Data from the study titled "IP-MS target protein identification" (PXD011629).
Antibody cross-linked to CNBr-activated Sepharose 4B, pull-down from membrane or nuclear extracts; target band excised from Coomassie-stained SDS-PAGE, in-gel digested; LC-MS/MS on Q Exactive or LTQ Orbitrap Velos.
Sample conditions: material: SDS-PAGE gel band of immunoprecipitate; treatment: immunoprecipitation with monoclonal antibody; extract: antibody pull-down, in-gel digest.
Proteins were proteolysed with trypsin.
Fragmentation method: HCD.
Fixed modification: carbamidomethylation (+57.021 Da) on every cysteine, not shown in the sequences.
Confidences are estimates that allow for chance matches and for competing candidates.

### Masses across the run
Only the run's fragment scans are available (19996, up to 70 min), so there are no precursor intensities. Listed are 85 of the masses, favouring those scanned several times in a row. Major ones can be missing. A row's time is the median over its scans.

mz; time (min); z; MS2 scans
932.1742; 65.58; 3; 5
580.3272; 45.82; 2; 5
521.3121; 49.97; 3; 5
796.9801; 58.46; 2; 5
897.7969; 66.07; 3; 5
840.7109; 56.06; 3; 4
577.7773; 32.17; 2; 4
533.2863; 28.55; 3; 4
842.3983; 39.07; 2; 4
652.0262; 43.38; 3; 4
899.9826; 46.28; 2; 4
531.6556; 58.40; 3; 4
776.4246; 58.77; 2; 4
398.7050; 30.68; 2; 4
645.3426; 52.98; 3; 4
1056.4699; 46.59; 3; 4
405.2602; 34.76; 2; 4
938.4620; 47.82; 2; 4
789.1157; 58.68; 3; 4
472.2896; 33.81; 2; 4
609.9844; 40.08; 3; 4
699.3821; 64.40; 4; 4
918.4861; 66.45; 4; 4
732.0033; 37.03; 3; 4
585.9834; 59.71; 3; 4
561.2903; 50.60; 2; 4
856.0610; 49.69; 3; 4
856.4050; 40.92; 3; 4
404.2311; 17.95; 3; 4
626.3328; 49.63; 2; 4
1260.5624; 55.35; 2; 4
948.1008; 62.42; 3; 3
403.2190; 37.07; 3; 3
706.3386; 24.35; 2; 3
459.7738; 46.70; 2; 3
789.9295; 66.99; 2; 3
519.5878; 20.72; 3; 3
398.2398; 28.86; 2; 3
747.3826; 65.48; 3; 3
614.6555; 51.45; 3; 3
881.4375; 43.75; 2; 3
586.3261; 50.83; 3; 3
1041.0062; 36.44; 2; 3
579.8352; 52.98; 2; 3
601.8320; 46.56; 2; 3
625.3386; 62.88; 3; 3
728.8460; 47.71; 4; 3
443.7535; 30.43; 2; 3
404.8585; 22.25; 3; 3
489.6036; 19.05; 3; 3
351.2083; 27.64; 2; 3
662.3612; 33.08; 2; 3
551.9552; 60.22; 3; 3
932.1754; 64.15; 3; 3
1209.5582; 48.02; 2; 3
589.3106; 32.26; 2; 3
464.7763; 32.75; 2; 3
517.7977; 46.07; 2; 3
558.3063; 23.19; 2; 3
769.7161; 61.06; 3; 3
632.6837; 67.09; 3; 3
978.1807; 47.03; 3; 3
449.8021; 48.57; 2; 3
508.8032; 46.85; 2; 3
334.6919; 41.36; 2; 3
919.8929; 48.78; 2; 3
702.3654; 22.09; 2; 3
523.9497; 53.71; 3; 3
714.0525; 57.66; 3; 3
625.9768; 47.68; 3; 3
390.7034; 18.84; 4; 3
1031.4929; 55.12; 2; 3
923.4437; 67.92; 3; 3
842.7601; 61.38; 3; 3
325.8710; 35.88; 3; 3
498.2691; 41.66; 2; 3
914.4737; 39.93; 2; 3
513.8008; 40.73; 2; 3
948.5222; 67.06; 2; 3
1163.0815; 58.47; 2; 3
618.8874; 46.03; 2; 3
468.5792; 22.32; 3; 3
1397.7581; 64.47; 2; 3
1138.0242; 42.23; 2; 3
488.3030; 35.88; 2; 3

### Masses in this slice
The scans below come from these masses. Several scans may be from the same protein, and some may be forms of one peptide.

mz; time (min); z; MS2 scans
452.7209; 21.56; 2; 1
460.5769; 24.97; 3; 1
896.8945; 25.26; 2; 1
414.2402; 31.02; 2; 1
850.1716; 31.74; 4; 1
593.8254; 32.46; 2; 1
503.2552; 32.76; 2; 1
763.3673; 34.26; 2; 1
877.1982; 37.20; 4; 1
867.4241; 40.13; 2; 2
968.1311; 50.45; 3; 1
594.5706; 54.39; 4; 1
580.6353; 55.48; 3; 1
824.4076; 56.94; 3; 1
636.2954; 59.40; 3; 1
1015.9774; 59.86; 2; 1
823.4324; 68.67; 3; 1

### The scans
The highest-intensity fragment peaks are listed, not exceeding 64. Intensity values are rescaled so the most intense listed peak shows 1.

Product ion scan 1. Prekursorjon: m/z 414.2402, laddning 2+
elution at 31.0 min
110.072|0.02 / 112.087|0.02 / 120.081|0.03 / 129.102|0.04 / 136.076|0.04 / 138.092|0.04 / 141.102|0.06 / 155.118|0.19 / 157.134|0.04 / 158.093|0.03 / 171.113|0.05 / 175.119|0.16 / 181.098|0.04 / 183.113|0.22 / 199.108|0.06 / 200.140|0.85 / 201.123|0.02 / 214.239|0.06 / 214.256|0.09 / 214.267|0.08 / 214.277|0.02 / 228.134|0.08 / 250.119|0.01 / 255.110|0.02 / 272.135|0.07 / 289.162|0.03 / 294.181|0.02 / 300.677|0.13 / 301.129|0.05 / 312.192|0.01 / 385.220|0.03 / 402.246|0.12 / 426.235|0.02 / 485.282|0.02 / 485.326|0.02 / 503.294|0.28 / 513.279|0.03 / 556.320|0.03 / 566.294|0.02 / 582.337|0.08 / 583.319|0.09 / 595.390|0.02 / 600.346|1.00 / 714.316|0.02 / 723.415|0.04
Best hit: NLPTINR
Match probability: 98%
Interpreted peaks: {"112.09": "R-NH3 immonium", "158.09": "y1-NH3+", "171.11": "int(PT-CO)", "175.12": "y1+", "181.10": "int(PT-H2O)", "199.11": "int(PT)", "200.14": "a2+", "228.13": "b2+", "272.14": "y2-NH3+", "289.16": "y2+", "294.18": "int(LPT-H2O)", "300.68": "y5++", "312.19": "int(LPT)", "385.22": "y3-NH3+", "402.25": "y3+", "426.24": "b4+", "485.28": "y4-H2O+", "503.29": "y4+", "582.34": "y5-H2O+", "583.32": "y5-NH3+", "600.35": "y5+"}

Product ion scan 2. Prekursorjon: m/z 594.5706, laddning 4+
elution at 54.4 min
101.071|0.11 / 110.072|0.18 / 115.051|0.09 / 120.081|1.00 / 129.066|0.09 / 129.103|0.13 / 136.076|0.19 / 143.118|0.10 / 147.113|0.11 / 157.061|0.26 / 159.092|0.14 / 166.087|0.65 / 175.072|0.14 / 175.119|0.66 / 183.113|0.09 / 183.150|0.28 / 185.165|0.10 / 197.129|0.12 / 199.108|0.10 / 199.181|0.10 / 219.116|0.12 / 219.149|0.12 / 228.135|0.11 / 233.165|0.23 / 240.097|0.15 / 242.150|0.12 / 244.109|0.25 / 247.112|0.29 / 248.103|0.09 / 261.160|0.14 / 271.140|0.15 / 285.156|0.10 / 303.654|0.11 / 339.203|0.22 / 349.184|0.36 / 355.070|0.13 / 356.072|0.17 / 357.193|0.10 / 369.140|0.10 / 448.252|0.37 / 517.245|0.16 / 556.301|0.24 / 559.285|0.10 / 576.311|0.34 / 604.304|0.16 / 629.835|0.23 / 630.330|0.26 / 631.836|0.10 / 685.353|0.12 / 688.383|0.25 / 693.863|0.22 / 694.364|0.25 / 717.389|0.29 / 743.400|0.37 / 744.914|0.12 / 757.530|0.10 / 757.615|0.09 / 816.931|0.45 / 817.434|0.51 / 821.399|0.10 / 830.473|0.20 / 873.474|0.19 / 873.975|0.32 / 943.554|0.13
Best hit: VM[Oxidation]VNGILFVQYFHRVPFHR
Match probability: 90%
Interpreted peaks: {"101.07": "Q immonium", "110.07": "H immonium", "120.08": "F immonium", "136.08": "Y immonium", "175.12": "y1+", "183.11": "b2-CH4SO+", "219.12": "a2+", "247.11": "b2+", "271.14": "int(VNG)", "285.16": "int(NGI)", "517.25": "b5+", "556.30": "y4+", "604.30": "int(YFHR)", "629.84": "y9++", "630.33": "b6+", "685.35": "y10-NH3++", "693.86": "y10++", "694.36": "y10++ 13C", "816.93": "y12++", "817.43": "y12++ 13C", "873.47": "y13++", "873.98": "y13++ 13C"}

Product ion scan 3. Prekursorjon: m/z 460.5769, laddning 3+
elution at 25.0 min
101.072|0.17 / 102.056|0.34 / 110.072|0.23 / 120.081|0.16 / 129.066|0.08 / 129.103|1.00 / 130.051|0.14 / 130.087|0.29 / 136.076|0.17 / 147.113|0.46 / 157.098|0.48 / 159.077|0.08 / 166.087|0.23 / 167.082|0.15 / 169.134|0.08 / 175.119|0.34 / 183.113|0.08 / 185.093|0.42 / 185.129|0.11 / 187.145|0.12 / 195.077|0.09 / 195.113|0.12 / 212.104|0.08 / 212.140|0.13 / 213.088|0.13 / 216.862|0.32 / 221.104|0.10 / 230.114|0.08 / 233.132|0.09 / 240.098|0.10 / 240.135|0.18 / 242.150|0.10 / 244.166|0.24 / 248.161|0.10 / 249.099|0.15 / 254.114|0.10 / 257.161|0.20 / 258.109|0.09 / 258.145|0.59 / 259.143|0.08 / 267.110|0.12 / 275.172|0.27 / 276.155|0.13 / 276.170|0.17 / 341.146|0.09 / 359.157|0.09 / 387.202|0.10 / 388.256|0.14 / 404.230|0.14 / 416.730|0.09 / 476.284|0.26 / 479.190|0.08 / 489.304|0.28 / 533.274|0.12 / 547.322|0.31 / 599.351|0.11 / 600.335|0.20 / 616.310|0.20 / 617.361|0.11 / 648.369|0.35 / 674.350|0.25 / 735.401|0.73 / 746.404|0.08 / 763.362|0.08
Best hit: KFQETEQTIQK
Match probability: 99%
Interpreted peaks: {"101.07": "Q immonium", "102.06": "E immonium", "120.08": "F immonium", "129.10": "y1-H2O+", "130.09": "y1-NH3+", "147.11": "y1+", "257.16": "y2-H2O+", "258.15": "y2-NH3+", "259.14": "b2-NH3+", "275.17": "y2+", "276.17": "b2+", "341.15": "int(QET-H2O)", "359.16": "int(QET)", "387.20": "b3-NH3+", "388.26": "y3+", "404.23": "b3+", "489.30": "y4+", "533.27": "b4+", "599.35": "y5-H2O+", "600.34": "y5-NH3+", "616.31": "b5-H2O+", "617.36": "y5+", "746.40": "y6+", "763.36": "b6+"}

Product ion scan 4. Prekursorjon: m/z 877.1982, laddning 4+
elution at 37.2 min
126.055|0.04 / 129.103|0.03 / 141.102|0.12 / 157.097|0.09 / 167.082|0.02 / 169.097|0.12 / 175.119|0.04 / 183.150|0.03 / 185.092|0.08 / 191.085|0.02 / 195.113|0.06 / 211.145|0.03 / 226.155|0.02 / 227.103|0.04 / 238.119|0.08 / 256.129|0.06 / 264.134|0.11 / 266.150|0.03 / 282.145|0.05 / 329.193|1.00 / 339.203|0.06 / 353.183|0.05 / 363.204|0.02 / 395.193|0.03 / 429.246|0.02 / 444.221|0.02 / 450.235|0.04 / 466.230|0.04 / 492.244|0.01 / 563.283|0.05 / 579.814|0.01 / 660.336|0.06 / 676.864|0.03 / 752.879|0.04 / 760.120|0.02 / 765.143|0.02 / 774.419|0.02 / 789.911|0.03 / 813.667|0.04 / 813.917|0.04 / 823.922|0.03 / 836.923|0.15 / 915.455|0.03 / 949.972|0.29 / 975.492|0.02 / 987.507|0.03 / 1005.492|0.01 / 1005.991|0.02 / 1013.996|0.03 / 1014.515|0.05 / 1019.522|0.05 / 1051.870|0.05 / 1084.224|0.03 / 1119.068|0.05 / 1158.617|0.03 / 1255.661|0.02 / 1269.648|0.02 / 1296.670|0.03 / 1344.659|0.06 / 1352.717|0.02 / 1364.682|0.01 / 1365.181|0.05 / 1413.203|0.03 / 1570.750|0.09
Best hit: APSPPPPAEAPKEPLQPEPAPPRPSGPATAEDPGR
Match probability: 90%
Interpreted peaks: {"141.10": "a2+", "157.10": "int(PS-CO)", "167.08": "int(PS-H2O)", "169.10": "b2+", "175.12": "y1+", "183.15": "int(PL-CO)", "185.09": "int(PS)", "195.11": "int(PP)", "211.15": "int(PL)", "226.16": "int(PK)", "227.10": "int(EP)", "238.12": "b3-H2O+", "256.13": "b3+", "264.13": "int(PSP-H2O)", "266.15": "int(PPA)", "282.15": "int(PSP)", "329.19": "y3+", "339.20": "int(PLQ)", "353.18": "b4+", "363.20": "int(PPPA)", "395.19": "int(PPAE)", "444.22": "y4+", "450.24": "b5+", "466.23": "int(PPAEA)", "492.24": "int(PPPAE)", "563.28": "int(PPPAEA)", "752.88": "y15++", "836.92": "y17++", "915.46": "b10+", "949.97": "y19++", "1005.49": "y20-NH3++", "1005.99": "y20-NH3++ 13C", "1014.00": "y20++", "1019.52": "y30+++", "1051.87": "y31+++", "1084.22": "y32+++", "1119.07": "y22++", "1269.65": "b13+"}

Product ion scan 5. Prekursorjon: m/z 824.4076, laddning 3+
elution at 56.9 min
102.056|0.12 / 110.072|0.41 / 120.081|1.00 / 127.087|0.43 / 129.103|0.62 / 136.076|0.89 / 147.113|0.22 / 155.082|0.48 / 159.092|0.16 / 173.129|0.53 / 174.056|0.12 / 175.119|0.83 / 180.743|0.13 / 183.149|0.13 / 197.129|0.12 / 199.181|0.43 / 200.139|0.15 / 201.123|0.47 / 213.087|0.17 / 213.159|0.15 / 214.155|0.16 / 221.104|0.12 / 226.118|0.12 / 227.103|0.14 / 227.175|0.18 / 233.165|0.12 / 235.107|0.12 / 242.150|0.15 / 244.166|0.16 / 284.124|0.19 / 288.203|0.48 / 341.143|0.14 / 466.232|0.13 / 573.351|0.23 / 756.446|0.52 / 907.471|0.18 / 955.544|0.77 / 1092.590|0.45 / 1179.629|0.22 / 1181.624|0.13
Best hit: GPENIM[Oxidation]VTEYVEHGPLDVWLR via the M+1 peak
Match probability: 90%
Interpreted peaks: {"102.06": "E immonium", "110.07": "H immonium", "127.09": "a2+", "136.08": "Y immonium", "155.08": "b2+", "159.09": "W immonium", "173.13": "int(VT-CO)", "175.12": "y1+", "201.12": "int(VT)", "227.10": "int(PE)", "284.12": "b3+", "288.20": "y2+", "341.14": "int(PEN)", "573.35": "y4+", "955.54": "y8+", "1092.59": "y9+"}

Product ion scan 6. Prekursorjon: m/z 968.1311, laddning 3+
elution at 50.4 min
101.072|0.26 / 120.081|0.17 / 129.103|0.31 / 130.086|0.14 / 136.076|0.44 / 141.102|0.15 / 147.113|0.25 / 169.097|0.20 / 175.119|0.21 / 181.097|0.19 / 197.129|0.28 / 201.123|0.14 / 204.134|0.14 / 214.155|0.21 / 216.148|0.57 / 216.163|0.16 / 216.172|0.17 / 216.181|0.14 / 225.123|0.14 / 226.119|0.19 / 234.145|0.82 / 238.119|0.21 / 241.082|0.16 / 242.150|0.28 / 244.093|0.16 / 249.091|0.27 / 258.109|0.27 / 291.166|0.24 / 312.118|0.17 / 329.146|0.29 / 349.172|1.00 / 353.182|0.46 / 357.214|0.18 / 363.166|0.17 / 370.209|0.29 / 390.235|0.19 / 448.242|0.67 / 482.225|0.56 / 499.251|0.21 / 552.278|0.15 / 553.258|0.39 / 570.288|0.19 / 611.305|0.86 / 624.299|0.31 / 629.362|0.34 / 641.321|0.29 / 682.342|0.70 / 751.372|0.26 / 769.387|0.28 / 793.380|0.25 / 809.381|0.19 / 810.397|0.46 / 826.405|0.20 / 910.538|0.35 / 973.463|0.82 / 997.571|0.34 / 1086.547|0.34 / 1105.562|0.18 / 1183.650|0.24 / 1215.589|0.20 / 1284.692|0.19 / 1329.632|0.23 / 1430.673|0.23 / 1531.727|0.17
Best hit: QLQEAAQGPTVTM[Oxidation]TTNELYQAYVDSK
Match probability: 99%
Interpreted peaks: {"101.07": "a1+", "129.10": "y1-H2O+", "130.09": "y1-NH3+", "136.08": "Y immonium", "147.11": "y1+", "201.12": "int(TV)", "214.16": "a2+", "225.12": "b2-NH3+", "234.15": "y2+", "242.15": "b2+", "244.09": "int(NE)", "249.09": "int(TM[Oxidation])", "258.11": "int(QE)", "329.15": "int(QEA)", "349.17": "y3+", "353.18": "b3-NH3+", "363.17": "int(YQA)", "370.21": "b3+", "448.24": "y4+", "482.23": "b4-NH3+", "499.25": "b4+", "552.28": "b5-H2O+", "553.26": "b5-NH3+", "570.29": "b5+", "611.31": "y5+", "624.30": "b6-NH3+", "641.32": "b6+", "682.34": "y6+", "751.37": "b7-H2O+", "769.39": "b7+", "793.38": "y7-NH3+", "809.38": "b8-NH3+", "810.40": "y7+", "826.41": "b8+", "973.46": "y8+", "1086.55": "y9+", "1105.56": "b11-H2O+", "1215.59": "y10+", "1329.63": "y11+", "1430.67": "y12+", "1531.73": "y13+"}

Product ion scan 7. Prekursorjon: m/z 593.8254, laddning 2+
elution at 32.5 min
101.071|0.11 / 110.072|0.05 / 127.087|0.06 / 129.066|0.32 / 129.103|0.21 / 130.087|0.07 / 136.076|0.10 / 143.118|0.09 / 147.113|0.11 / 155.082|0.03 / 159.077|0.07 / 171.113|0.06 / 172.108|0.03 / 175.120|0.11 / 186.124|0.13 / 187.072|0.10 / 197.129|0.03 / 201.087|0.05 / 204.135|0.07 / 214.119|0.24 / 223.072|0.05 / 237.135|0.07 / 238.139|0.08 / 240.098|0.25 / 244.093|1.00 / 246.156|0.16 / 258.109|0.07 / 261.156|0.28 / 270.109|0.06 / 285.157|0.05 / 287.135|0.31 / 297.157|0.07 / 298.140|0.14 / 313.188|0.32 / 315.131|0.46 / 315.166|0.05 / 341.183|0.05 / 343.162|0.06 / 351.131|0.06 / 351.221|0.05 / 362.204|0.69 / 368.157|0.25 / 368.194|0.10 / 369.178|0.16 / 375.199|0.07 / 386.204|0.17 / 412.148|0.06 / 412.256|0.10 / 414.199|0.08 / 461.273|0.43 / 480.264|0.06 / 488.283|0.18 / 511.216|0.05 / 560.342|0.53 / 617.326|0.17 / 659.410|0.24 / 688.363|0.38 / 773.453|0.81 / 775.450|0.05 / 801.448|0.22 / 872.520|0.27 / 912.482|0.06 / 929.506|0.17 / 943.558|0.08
Best hit: AGDAVNVVVTGGK
Match probability: 99%
Interpreted peaks: {"101.07": "a2+", "129.07": "b2+", "129.10": "y1-H2O+", "130.09": "y1-NH3+", "143.12": "int(AV-CO)", "147.11": "y1+", "159.08": "int(TG)", "171.11": "int(AV)", "186.12": "y2-H2O+", "187.07": "int(DA)", "204.14": "y2+", "214.12": "int(VN)", "244.09": "b3+", "261.16": "y3+", "285.16": "int(AVN)", "287.14": "a4+", "313.19": "int(VNV)", "315.13": "b4+", "315.17": "int(VTGG)", "343.16": "int(GDAV)", "362.20": "y4+", "386.20": "a5+", "412.26": "int(VNVV)", "414.20": "b5+", "461.27": "y5+", "511.22": "b6-NH3+", "560.34": "y6+", "659.41": "y7+", "773.45": "y8+", "872.52": "y9+", "943.56": "y10+"}

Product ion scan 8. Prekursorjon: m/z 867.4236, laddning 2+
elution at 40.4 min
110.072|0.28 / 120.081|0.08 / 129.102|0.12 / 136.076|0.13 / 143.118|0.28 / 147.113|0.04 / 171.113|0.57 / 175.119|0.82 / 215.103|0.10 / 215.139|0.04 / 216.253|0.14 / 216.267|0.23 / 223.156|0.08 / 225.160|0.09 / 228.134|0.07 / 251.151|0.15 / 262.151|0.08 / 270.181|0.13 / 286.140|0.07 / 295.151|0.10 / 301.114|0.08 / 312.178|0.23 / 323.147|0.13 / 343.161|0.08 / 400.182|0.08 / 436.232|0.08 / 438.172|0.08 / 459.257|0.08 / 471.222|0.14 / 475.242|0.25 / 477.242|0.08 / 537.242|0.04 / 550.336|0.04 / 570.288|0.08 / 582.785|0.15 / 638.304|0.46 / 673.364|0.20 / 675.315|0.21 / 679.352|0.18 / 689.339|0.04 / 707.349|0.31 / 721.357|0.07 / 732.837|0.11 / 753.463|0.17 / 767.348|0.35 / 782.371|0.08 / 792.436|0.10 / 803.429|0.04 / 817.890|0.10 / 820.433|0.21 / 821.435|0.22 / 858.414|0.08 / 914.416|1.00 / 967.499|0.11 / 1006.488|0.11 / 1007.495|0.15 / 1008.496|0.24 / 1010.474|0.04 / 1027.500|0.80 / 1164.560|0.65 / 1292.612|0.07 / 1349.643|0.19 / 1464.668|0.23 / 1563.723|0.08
Best hit: VAVDGQHLFEYYHR
Match probability: 99%
Interpreted peaks: {"110.07": "H immonium", "120.08": "F immonium", "136.08": "Y immonium", "143.12": "a2+", "171.11": "b2+", "175.12": "y1+", "215.10": "int(VD)", "223.16": "int(HL-CO)", "251.15": "int(HL)", "270.18": "b3+", "286.14": "int(AVD)", "295.15": "y2-NH3+", "301.11": "int(DGQ)", "312.18": "y2+", "323.15": "int(GQH)", "343.16": "int(AVDG)", "400.18": "int(VDGQ)", "436.23": "int(GQHL)", "438.17": "int(DGQH)", "475.24": "y3+", "570.29": "b6+", "582.79": "y8++", "638.30": "y4+", "679.35": "a7+", "689.34": "b7-H2O+", "707.35": "b7+", "732.84": "y11++", "767.35": "y5+", "782.37": "y12++", "792.44": "a8+", "817.89": "y13++", "820.43": "b8+", "821.44": "b8+ 13C", "858.41": "precursor-H2O++", "914.42": "y6+", "967.50": "b9+", "1010.47": "y7-NH3+", "1027.50": "y7+", "1164.56": "y8+", "1292.61": "y9+", "1349.64": "y10+", "1464.67": "y11+", "1563.72": "y12+"}

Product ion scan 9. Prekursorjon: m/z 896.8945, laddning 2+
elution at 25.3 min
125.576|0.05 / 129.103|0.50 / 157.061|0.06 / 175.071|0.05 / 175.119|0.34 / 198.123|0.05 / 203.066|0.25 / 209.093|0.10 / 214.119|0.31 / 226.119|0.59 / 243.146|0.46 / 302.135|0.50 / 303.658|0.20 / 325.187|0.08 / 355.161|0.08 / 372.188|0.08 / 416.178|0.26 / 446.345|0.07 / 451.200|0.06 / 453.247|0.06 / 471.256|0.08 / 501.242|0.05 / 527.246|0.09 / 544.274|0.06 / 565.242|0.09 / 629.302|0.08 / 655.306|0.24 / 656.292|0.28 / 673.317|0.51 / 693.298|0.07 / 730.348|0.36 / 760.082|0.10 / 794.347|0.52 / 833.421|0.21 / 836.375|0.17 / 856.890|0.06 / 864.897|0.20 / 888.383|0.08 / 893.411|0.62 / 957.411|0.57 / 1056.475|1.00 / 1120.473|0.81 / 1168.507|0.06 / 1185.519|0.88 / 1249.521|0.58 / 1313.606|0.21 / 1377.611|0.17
Best hit: SDVNKEYYTQNM[Oxidation]ER
Match probability: 99%
Interpreted peaks: {"175.07": "a2+", "175.12": "y1+", "203.07": "b2+", "214.12": "int(VN)", "243.15": "int(NK)", "302.14": "b3+", "372.19": "int(NKE)", "416.18": "b4+", "451.20": "y3+", "471.26": "int(VNKE)", "501.24": "y4-CH4SO+", "527.25": "b5-NH3+", "544.27": "b5+", "565.24": "y4+", "629.30": "y5-CH4SO+", "655.31": "b6-H2O+", "656.29": "b6-NH3+", "673.32": "b6+", "693.30": "y5+", "730.35": "y6-CH4SO+", "794.35": "y6+", "836.38": "b7+", "864.90": "precursor-CH4SO++", "888.38": "precursor-NH3++", "893.41": "y7-CH4SO+", "957.41": "y7+", "1056.48": "y8-CH4SO+", "1120.47": "y8+", "1185.52": "y9-CH4SO+", "1249.52": "y9+", "1313.61": "y10-CH4SO+", "1377.61": "y10+"}

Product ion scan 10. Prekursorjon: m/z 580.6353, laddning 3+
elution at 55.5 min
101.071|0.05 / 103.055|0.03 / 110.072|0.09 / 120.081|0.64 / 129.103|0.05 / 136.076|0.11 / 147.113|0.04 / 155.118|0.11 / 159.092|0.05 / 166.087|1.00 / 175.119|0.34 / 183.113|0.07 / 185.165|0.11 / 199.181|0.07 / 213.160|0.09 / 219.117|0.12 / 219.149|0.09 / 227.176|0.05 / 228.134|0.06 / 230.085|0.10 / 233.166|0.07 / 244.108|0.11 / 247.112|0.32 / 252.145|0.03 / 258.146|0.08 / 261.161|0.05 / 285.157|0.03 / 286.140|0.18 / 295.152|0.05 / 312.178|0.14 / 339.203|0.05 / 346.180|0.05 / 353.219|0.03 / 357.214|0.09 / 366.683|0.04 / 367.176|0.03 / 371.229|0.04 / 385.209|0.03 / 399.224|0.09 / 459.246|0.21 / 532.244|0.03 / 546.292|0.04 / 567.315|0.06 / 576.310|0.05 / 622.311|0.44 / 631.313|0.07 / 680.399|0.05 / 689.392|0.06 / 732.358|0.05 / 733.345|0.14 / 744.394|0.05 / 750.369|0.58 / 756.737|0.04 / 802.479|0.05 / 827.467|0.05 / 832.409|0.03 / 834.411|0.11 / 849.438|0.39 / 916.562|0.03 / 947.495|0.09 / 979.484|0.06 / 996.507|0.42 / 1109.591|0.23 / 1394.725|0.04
Best hit: VM[Oxidation]VN[Deamidated]GILFVQYFHR
Match probability: 95%
Interpreted peaks: {"101.07": "Q immonium", "110.07": "H immonium", "120.08": "F immonium", "136.08": "Y immonium", "175.12": "y1+", "183.11": "b2-CH4SO+", "199.18": "int(IL-CO)", "219.12": "a2+", "227.18": "int(IL)", "228.13": "int(VQ)", "233.17": "int(LF-CO)", "247.11": "b2+", "261.16": "int(LF)", "286.14": "int(N[Deamidated]GI)", "295.15": "y2-NH3+", "312.18": "y2+", "346.18": "b3+", "367.18": "y5-NH3++", "385.21": "int(VN[Deamidated]GI)", "399.22": "int(N[Deamidated]GIL)", "459.25": "y3+", "567.32": "b6-CH4SO+", "622.31": "y4+", "631.31": "b6+", "680.40": "b7-CH4SO+", "733.35": "y5-NH3+", "744.39": "b7+", "750.37": "y5+", "827.47": "b8-CH4SO+", "832.41": "y6-NH3+", "849.44": "y6+", "979.48": "y7-NH3+", "996.51": "y7+", "1109.59": "y8+", "1394.73": "y11+"}

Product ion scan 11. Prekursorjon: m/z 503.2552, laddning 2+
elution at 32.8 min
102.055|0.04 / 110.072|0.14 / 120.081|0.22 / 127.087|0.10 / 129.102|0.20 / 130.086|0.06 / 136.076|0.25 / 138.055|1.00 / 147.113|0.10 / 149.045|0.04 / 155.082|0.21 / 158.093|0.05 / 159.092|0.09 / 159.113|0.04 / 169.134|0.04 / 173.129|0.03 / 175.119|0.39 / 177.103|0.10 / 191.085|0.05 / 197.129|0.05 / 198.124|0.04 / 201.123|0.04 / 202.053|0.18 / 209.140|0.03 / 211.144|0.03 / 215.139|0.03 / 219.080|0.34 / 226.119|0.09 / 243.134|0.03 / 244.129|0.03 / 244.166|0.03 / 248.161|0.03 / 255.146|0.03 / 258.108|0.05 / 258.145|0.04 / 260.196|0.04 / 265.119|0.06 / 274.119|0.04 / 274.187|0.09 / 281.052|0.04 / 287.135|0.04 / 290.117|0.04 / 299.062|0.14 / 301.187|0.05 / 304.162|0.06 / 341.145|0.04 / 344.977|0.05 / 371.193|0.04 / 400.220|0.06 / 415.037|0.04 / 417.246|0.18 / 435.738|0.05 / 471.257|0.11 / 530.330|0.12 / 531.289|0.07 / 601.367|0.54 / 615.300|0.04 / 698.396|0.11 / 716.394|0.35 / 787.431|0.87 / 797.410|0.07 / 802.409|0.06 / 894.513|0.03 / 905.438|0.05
Best hit: AM[Oxidation]ADALLER
Match probability: 99%
Interpreted peaks: {"102.06": "E immonium", "155.08": "b2-CH4SO+", "158.09": "y1-NH3+", "175.12": "y1+", "191.09": "a2+", "215.14": "int(LE-CO)", "219.08": "b2+", "226.12": "b3-CH4SO+", "243.13": "int(LE)", "258.11": "int(ADA)", "287.14": "y2-NH3+", "290.12": "b3+", "301.19": "y5++", "304.16": "y2+", "341.15": "b4-CH4SO+", "371.19": "int(ADAL)", "400.22": "y3-NH3+", "417.25": "y3+", "471.26": "precursor-CH4SO++", "530.33": "y4+", "601.37": "y5+", "716.39": "y6+", "787.43": "y7+"}

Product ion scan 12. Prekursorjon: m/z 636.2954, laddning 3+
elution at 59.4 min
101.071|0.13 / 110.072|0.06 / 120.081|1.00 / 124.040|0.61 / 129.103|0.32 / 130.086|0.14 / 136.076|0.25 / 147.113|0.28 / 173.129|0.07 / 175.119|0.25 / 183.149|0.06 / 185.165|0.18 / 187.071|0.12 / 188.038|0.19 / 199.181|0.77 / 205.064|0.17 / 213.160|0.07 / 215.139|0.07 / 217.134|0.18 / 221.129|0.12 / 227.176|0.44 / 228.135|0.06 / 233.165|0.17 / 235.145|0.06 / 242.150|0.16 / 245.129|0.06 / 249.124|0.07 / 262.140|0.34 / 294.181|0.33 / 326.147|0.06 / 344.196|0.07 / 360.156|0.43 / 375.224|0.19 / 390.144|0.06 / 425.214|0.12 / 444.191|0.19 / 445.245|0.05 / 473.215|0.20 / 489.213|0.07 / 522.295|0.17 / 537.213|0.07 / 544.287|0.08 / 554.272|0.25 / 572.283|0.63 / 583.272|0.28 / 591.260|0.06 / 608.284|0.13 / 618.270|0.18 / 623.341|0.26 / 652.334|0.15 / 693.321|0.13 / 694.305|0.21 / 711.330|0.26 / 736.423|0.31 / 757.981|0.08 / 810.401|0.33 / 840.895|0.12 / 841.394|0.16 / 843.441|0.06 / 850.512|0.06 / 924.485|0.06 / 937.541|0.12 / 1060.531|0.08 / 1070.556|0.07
Best hit: GM[Oxidation]PFDLCFLVQSSDFK
Match probability: 90%
Interpreted peaks: {"101.07": "Q immonium", "120.08": "F immonium", "129.10": "y1-H2O+", "130.09": "y1-NH3+", "147.11": "y1+", "205.06": "b2+", "294.18": "y2+", "360.16": "int(PFD)", "583.27": "y5+", "693.32": "y6-H2O+", "694.31": "y6-NH3+", "711.33": "y6+", "810.40": "y7+", "1070.56": "y9+"}
Probably mixed in: LLLQGEADQSLLTFIDK (3+), giving b2+ 227.18, y2+ 262.14, y3+ 375.22, y4+ 522.30, y5+ 623.34, y6+ 736.42

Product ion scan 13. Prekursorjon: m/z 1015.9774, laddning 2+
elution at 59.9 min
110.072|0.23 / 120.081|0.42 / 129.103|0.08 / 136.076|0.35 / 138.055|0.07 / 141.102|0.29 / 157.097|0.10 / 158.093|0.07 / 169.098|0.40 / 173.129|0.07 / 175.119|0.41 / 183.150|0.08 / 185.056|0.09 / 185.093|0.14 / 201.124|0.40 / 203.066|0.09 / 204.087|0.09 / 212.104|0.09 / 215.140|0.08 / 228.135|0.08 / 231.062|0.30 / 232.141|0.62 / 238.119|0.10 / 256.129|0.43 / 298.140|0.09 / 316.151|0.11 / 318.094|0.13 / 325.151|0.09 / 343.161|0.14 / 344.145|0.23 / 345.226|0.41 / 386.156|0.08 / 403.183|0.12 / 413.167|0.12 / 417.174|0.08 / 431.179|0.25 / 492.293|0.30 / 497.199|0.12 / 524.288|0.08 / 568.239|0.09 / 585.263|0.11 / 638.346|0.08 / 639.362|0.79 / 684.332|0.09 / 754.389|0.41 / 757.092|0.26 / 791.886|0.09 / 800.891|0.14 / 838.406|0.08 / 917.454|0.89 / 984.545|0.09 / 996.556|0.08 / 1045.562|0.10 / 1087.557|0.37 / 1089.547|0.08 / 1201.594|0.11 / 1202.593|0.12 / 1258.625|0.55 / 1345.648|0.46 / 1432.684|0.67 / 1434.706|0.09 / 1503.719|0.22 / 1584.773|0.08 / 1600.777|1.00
Best hit: N[Deamidated]DLSPASSGNAVYDFFIGR
Match probability: 95%
Interpreted peaks: {"120.08": "F immonium", "136.08": "Y immonium", "141.10": "int(PA-CO)", "157.10": "int(SP-CO)", "158.09": "y1-NH3+", "169.10": "int(PA)", "173.13": "int(LS-CO)", "175.12": "y1+", "185.09": "int(SP)", "201.12": "int(LS)", "203.07": "a2+", "231.06": "b2+", "232.14": "y2+", "238.12": "int(SPA-H2O)", "256.13": "int(SPA)", "316.15": "a3+", "343.16": "int(SPAS)", "344.15": "b3+", "345.23": "y3+", "403.18": "a4+", "413.17": "b4-H2O+", "431.18": "b4+", "492.29": "y4+", "639.36": "y5+", "754.39": "y6+", "791.89": "y15-H2O++", "800.89": "y15++", "917.45": "y7+", "1087.56": "y9+", "1201.59": "y10+", "1202.59": "y10+ 13C", "1258.63": "y11+", "1345.65": "y12+", "1432.68": "y13+", "1503.72": "y14+", "1600.78": "y15+"}

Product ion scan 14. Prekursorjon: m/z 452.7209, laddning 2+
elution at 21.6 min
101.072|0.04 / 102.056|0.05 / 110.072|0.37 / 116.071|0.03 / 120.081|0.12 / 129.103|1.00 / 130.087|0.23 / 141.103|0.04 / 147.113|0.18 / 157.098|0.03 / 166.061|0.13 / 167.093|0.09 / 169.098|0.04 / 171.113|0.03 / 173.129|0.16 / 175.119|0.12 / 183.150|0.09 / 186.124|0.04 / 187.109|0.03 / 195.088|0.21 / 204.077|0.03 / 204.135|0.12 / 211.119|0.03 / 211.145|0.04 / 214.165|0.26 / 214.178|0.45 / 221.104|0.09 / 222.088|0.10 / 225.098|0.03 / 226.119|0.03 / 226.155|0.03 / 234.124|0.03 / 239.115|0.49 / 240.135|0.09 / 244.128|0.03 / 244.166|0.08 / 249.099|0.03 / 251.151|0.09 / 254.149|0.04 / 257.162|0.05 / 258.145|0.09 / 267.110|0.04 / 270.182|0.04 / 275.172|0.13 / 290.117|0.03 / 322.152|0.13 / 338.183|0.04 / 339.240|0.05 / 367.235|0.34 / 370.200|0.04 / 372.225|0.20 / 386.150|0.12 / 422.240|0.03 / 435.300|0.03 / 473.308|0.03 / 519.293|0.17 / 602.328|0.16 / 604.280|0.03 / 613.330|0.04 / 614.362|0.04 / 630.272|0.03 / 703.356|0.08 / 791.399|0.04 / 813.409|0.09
Best hit: THM[Oxidation]PFQK
Match probability: 99%
Interpreted peaks: {"101.07": "Q immonium", "110.07": "H immonium", "120.08": "F immonium", "129.10": "y1-H2O+", "130.09": "y1-NH3+", "147.11": "y1+", "211.12": "a2+", "221.10": "b2-H2O+", "239.12": "b2+", "257.16": "y2-H2O+", "258.15": "y2-NH3+", "275.17": "y2+", "322.15": "b3-CH4SO+", "386.15": "b3+", "422.24": "y3+", "519.29": "y4+", "602.33": "y5-CH4SO+", "630.27": "b5+"}

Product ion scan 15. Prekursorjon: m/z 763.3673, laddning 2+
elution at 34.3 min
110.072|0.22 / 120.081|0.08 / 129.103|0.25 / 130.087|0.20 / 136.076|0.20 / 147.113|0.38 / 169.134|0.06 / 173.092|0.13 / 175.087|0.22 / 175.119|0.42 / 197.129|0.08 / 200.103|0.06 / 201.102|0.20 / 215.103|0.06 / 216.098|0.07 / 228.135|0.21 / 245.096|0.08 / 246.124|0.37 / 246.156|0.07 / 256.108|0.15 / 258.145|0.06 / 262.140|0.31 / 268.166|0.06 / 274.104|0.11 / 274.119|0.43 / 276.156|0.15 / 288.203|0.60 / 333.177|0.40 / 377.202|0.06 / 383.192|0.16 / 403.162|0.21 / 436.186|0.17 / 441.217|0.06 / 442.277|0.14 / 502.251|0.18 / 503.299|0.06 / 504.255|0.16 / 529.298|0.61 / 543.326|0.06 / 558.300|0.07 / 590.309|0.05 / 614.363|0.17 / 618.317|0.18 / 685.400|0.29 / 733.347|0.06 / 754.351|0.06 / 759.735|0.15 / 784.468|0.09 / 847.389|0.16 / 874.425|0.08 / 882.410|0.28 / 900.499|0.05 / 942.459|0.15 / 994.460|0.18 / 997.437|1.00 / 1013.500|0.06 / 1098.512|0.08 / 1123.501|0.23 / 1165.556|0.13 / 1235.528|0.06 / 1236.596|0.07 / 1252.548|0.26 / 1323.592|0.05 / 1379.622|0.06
Best hit: DRYYGINDPVADK
Match probability: 90%
Interpreted peaks: {"129.10": "y1-H2O+", "130.09": "y1-NH3+", "136.08": "Y immonium", "147.11": "y1+", "262.14": "y2+", "268.17": "int(PVA)", "333.18": "y3+", "383.19": "int(DPVA)", "529.30": "y5+", "882.41": "b7+", "997.44": "b8+", "1236.60": "y11-H2O+", "1379.62": "b12+"}

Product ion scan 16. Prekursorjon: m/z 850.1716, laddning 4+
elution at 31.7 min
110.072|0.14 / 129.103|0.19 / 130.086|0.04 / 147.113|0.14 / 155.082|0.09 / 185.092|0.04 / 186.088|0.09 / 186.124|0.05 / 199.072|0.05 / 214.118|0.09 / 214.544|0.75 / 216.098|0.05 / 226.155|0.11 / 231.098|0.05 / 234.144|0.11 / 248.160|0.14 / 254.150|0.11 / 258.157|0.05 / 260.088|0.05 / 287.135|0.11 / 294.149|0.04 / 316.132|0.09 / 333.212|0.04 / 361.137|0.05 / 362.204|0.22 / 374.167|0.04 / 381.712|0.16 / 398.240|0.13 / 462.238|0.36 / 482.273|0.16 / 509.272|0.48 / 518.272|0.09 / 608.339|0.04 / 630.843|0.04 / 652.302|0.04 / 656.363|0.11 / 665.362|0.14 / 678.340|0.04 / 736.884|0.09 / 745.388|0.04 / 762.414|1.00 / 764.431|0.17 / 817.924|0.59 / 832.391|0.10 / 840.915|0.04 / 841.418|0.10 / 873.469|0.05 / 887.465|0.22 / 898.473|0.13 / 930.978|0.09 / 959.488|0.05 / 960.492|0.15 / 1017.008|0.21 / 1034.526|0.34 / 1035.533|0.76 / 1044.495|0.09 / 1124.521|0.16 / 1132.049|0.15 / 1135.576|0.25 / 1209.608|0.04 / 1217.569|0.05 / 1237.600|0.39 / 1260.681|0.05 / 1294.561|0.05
Best hit: TRAPGLSSQHPKPDTTVSGDTETGQSPGVFNTK
Match probability: 99%
Interpreted peaks: {"110.07": "H immonium", "129.10": "y1-H2O+", "130.09": "y1-NH3+", "147.11": "y1+", "155.08": "int(PG)", "185.09": "int(SP)", "186.09": "int(GQ)", "216.10": "int(SQ)", "226.16": "int(PK)", "231.10": "int(TE)", "248.16": "y2+", "254.15": "int(PGV)", "258.16": "b2+", "260.09": "int(SGD)", "287.14": "int(TGQ)", "361.14": "int(SGDT)", "362.20": "y3+", "374.17": "int(TGQS)", "381.71": "y7++", "462.24": "int(VFNT)", "509.27": "y4+", "518.27": "b10++", "608.34": "y5+", "630.84": "b12++", "665.36": "y6+", "678.34": "b20+++", "736.88": "b14++", "745.39": "y7-NH3+", "762.41": "y7+", "887.47": "b17++", "898.47": "b9+", "930.98": "b18++", "959.49": "b19++", "1017.01": "b20++", "1034.53": "y10+", "1035.53": "b10+", "1132.05": "b22++", "1135.58": "y11+", "1260.68": "b12+"}

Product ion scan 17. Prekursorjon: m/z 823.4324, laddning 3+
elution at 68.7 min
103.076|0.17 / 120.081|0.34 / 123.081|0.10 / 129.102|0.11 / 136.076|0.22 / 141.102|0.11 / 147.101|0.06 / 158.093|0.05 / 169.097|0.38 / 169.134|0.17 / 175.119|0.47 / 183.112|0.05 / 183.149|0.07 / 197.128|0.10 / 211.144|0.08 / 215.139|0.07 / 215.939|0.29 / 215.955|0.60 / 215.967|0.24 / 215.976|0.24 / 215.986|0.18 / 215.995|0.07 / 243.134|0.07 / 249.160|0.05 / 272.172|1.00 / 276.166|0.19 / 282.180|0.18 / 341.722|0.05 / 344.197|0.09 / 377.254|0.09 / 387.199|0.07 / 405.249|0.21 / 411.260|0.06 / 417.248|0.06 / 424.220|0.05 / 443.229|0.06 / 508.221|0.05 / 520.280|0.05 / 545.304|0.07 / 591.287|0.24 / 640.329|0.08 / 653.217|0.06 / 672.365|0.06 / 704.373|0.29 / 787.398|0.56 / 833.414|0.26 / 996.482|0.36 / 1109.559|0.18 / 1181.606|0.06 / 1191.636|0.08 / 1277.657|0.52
Best hit: DPSLLNFPPPLPALYELWETR
Match probability: 99%
Interpreted peaks: {"120.08": "F immonium", "136.08": "Y immonium", "141.10": "int(PA-CO)", "158.09": "y1-NH3+", "169.10": "int(PA)", "175.12": "y1+", "183.15": "int(PL-CO)", "211.14": "int(PL)", "215.14": "int(EL-CO)", "243.13": "int(EL)", "276.17": "y2+", "282.18": "int(LPA)", "387.20": "y3-H2O+", "405.25": "int(PPPL)", "411.26": "int(PSLL)", "591.29": "y4+", "640.33": "b6+", "704.37": "y5+", "787.40": "b7+", "833.41": "y6+", "996.48": "y7+", "1109.56": "y8+", "1191.64": "b11+", "1277.66": "y10+"}

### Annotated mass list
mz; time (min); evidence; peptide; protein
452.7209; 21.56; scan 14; THM[Oxidation]PFQK; LGALS9
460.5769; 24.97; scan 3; KFQETEQTIQK; EMILIN2
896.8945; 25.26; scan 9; SDVNKEYYTQNM[Oxidation]ER; RBM22
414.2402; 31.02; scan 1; NLPTINR; LGALS9 (or a close relative)
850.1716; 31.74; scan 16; TRAPGLSSQHPKPDTTVSGDTETGQSPGVFNTK; EMILIN2
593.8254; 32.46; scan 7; AGDAVNVVVTGGK; EMILIN2
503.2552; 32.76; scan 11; AM[Oxidation]ADALLER; SHMT2
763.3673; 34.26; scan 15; DRYYGINDPVADK; RBM22
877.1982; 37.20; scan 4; APSPPPPAEAPKEPLQPEPAPPRPSGPATAEDPGR; EMILIN2
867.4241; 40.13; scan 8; VAVDGQHLFEYYHR; LGALS9
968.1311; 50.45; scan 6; QLQEAAQGPTVTM[Oxidation]TTNELYQAYVDSK; EMILIN2
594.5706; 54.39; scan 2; VM[Oxidation]VNGILFVQYFHRVPFHR; LGALS9
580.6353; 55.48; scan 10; VM[Oxidation]VN[Deamidated]GILFVQYFHR; LGALS9
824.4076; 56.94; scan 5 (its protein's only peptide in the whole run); GPENIM[Oxidation]VTEYVEHGPLDVWLR via the M+1 peak; TYK2 (rests on one peptide)
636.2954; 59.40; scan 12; GM[Oxidation]PFDLCFLVQSSDFK; LGALS9 (or a close relative)
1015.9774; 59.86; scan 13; N[Deamidated]DLSPASSGNAVYDFFIGR; LBR
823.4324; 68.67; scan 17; DPSLLNFPPPLPALYELWETR; LBR

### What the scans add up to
- Scans 1, 2, 8, 10, 12 and 14: 6 peptides of Galectin-9 (LGALS9, O00182, Homo sapiens). These scans cover residues 89-130, 319-332 and 335-341 of its 355 residues. 2 of the peptides could also come from a close relative.
- Scans 3, 4, 6, 7 and 16: 5 peptides of EMILIN-2 (EMILIN2, Q9BXX0, Homo sapiens). These scans cover residues 223-255, 296-321, 593-603, 788-822 and 1016-1028 of its 1053 residues.
- Scans 9 and 15: 2 peptides of Pre-mRNA-splicing factor RBM22 (RBM22, Q9NW64, Homo sapiens). These scans cover residues 110-123 and 200-212 of its 420 residues.
- Scans 13 and 17: 2 peptides of Delta(14)-sterol reductase LBR (LBR, Q14739, Homo sapiens). These scans cover residues 237-257 and 354-372 of its 615 residues.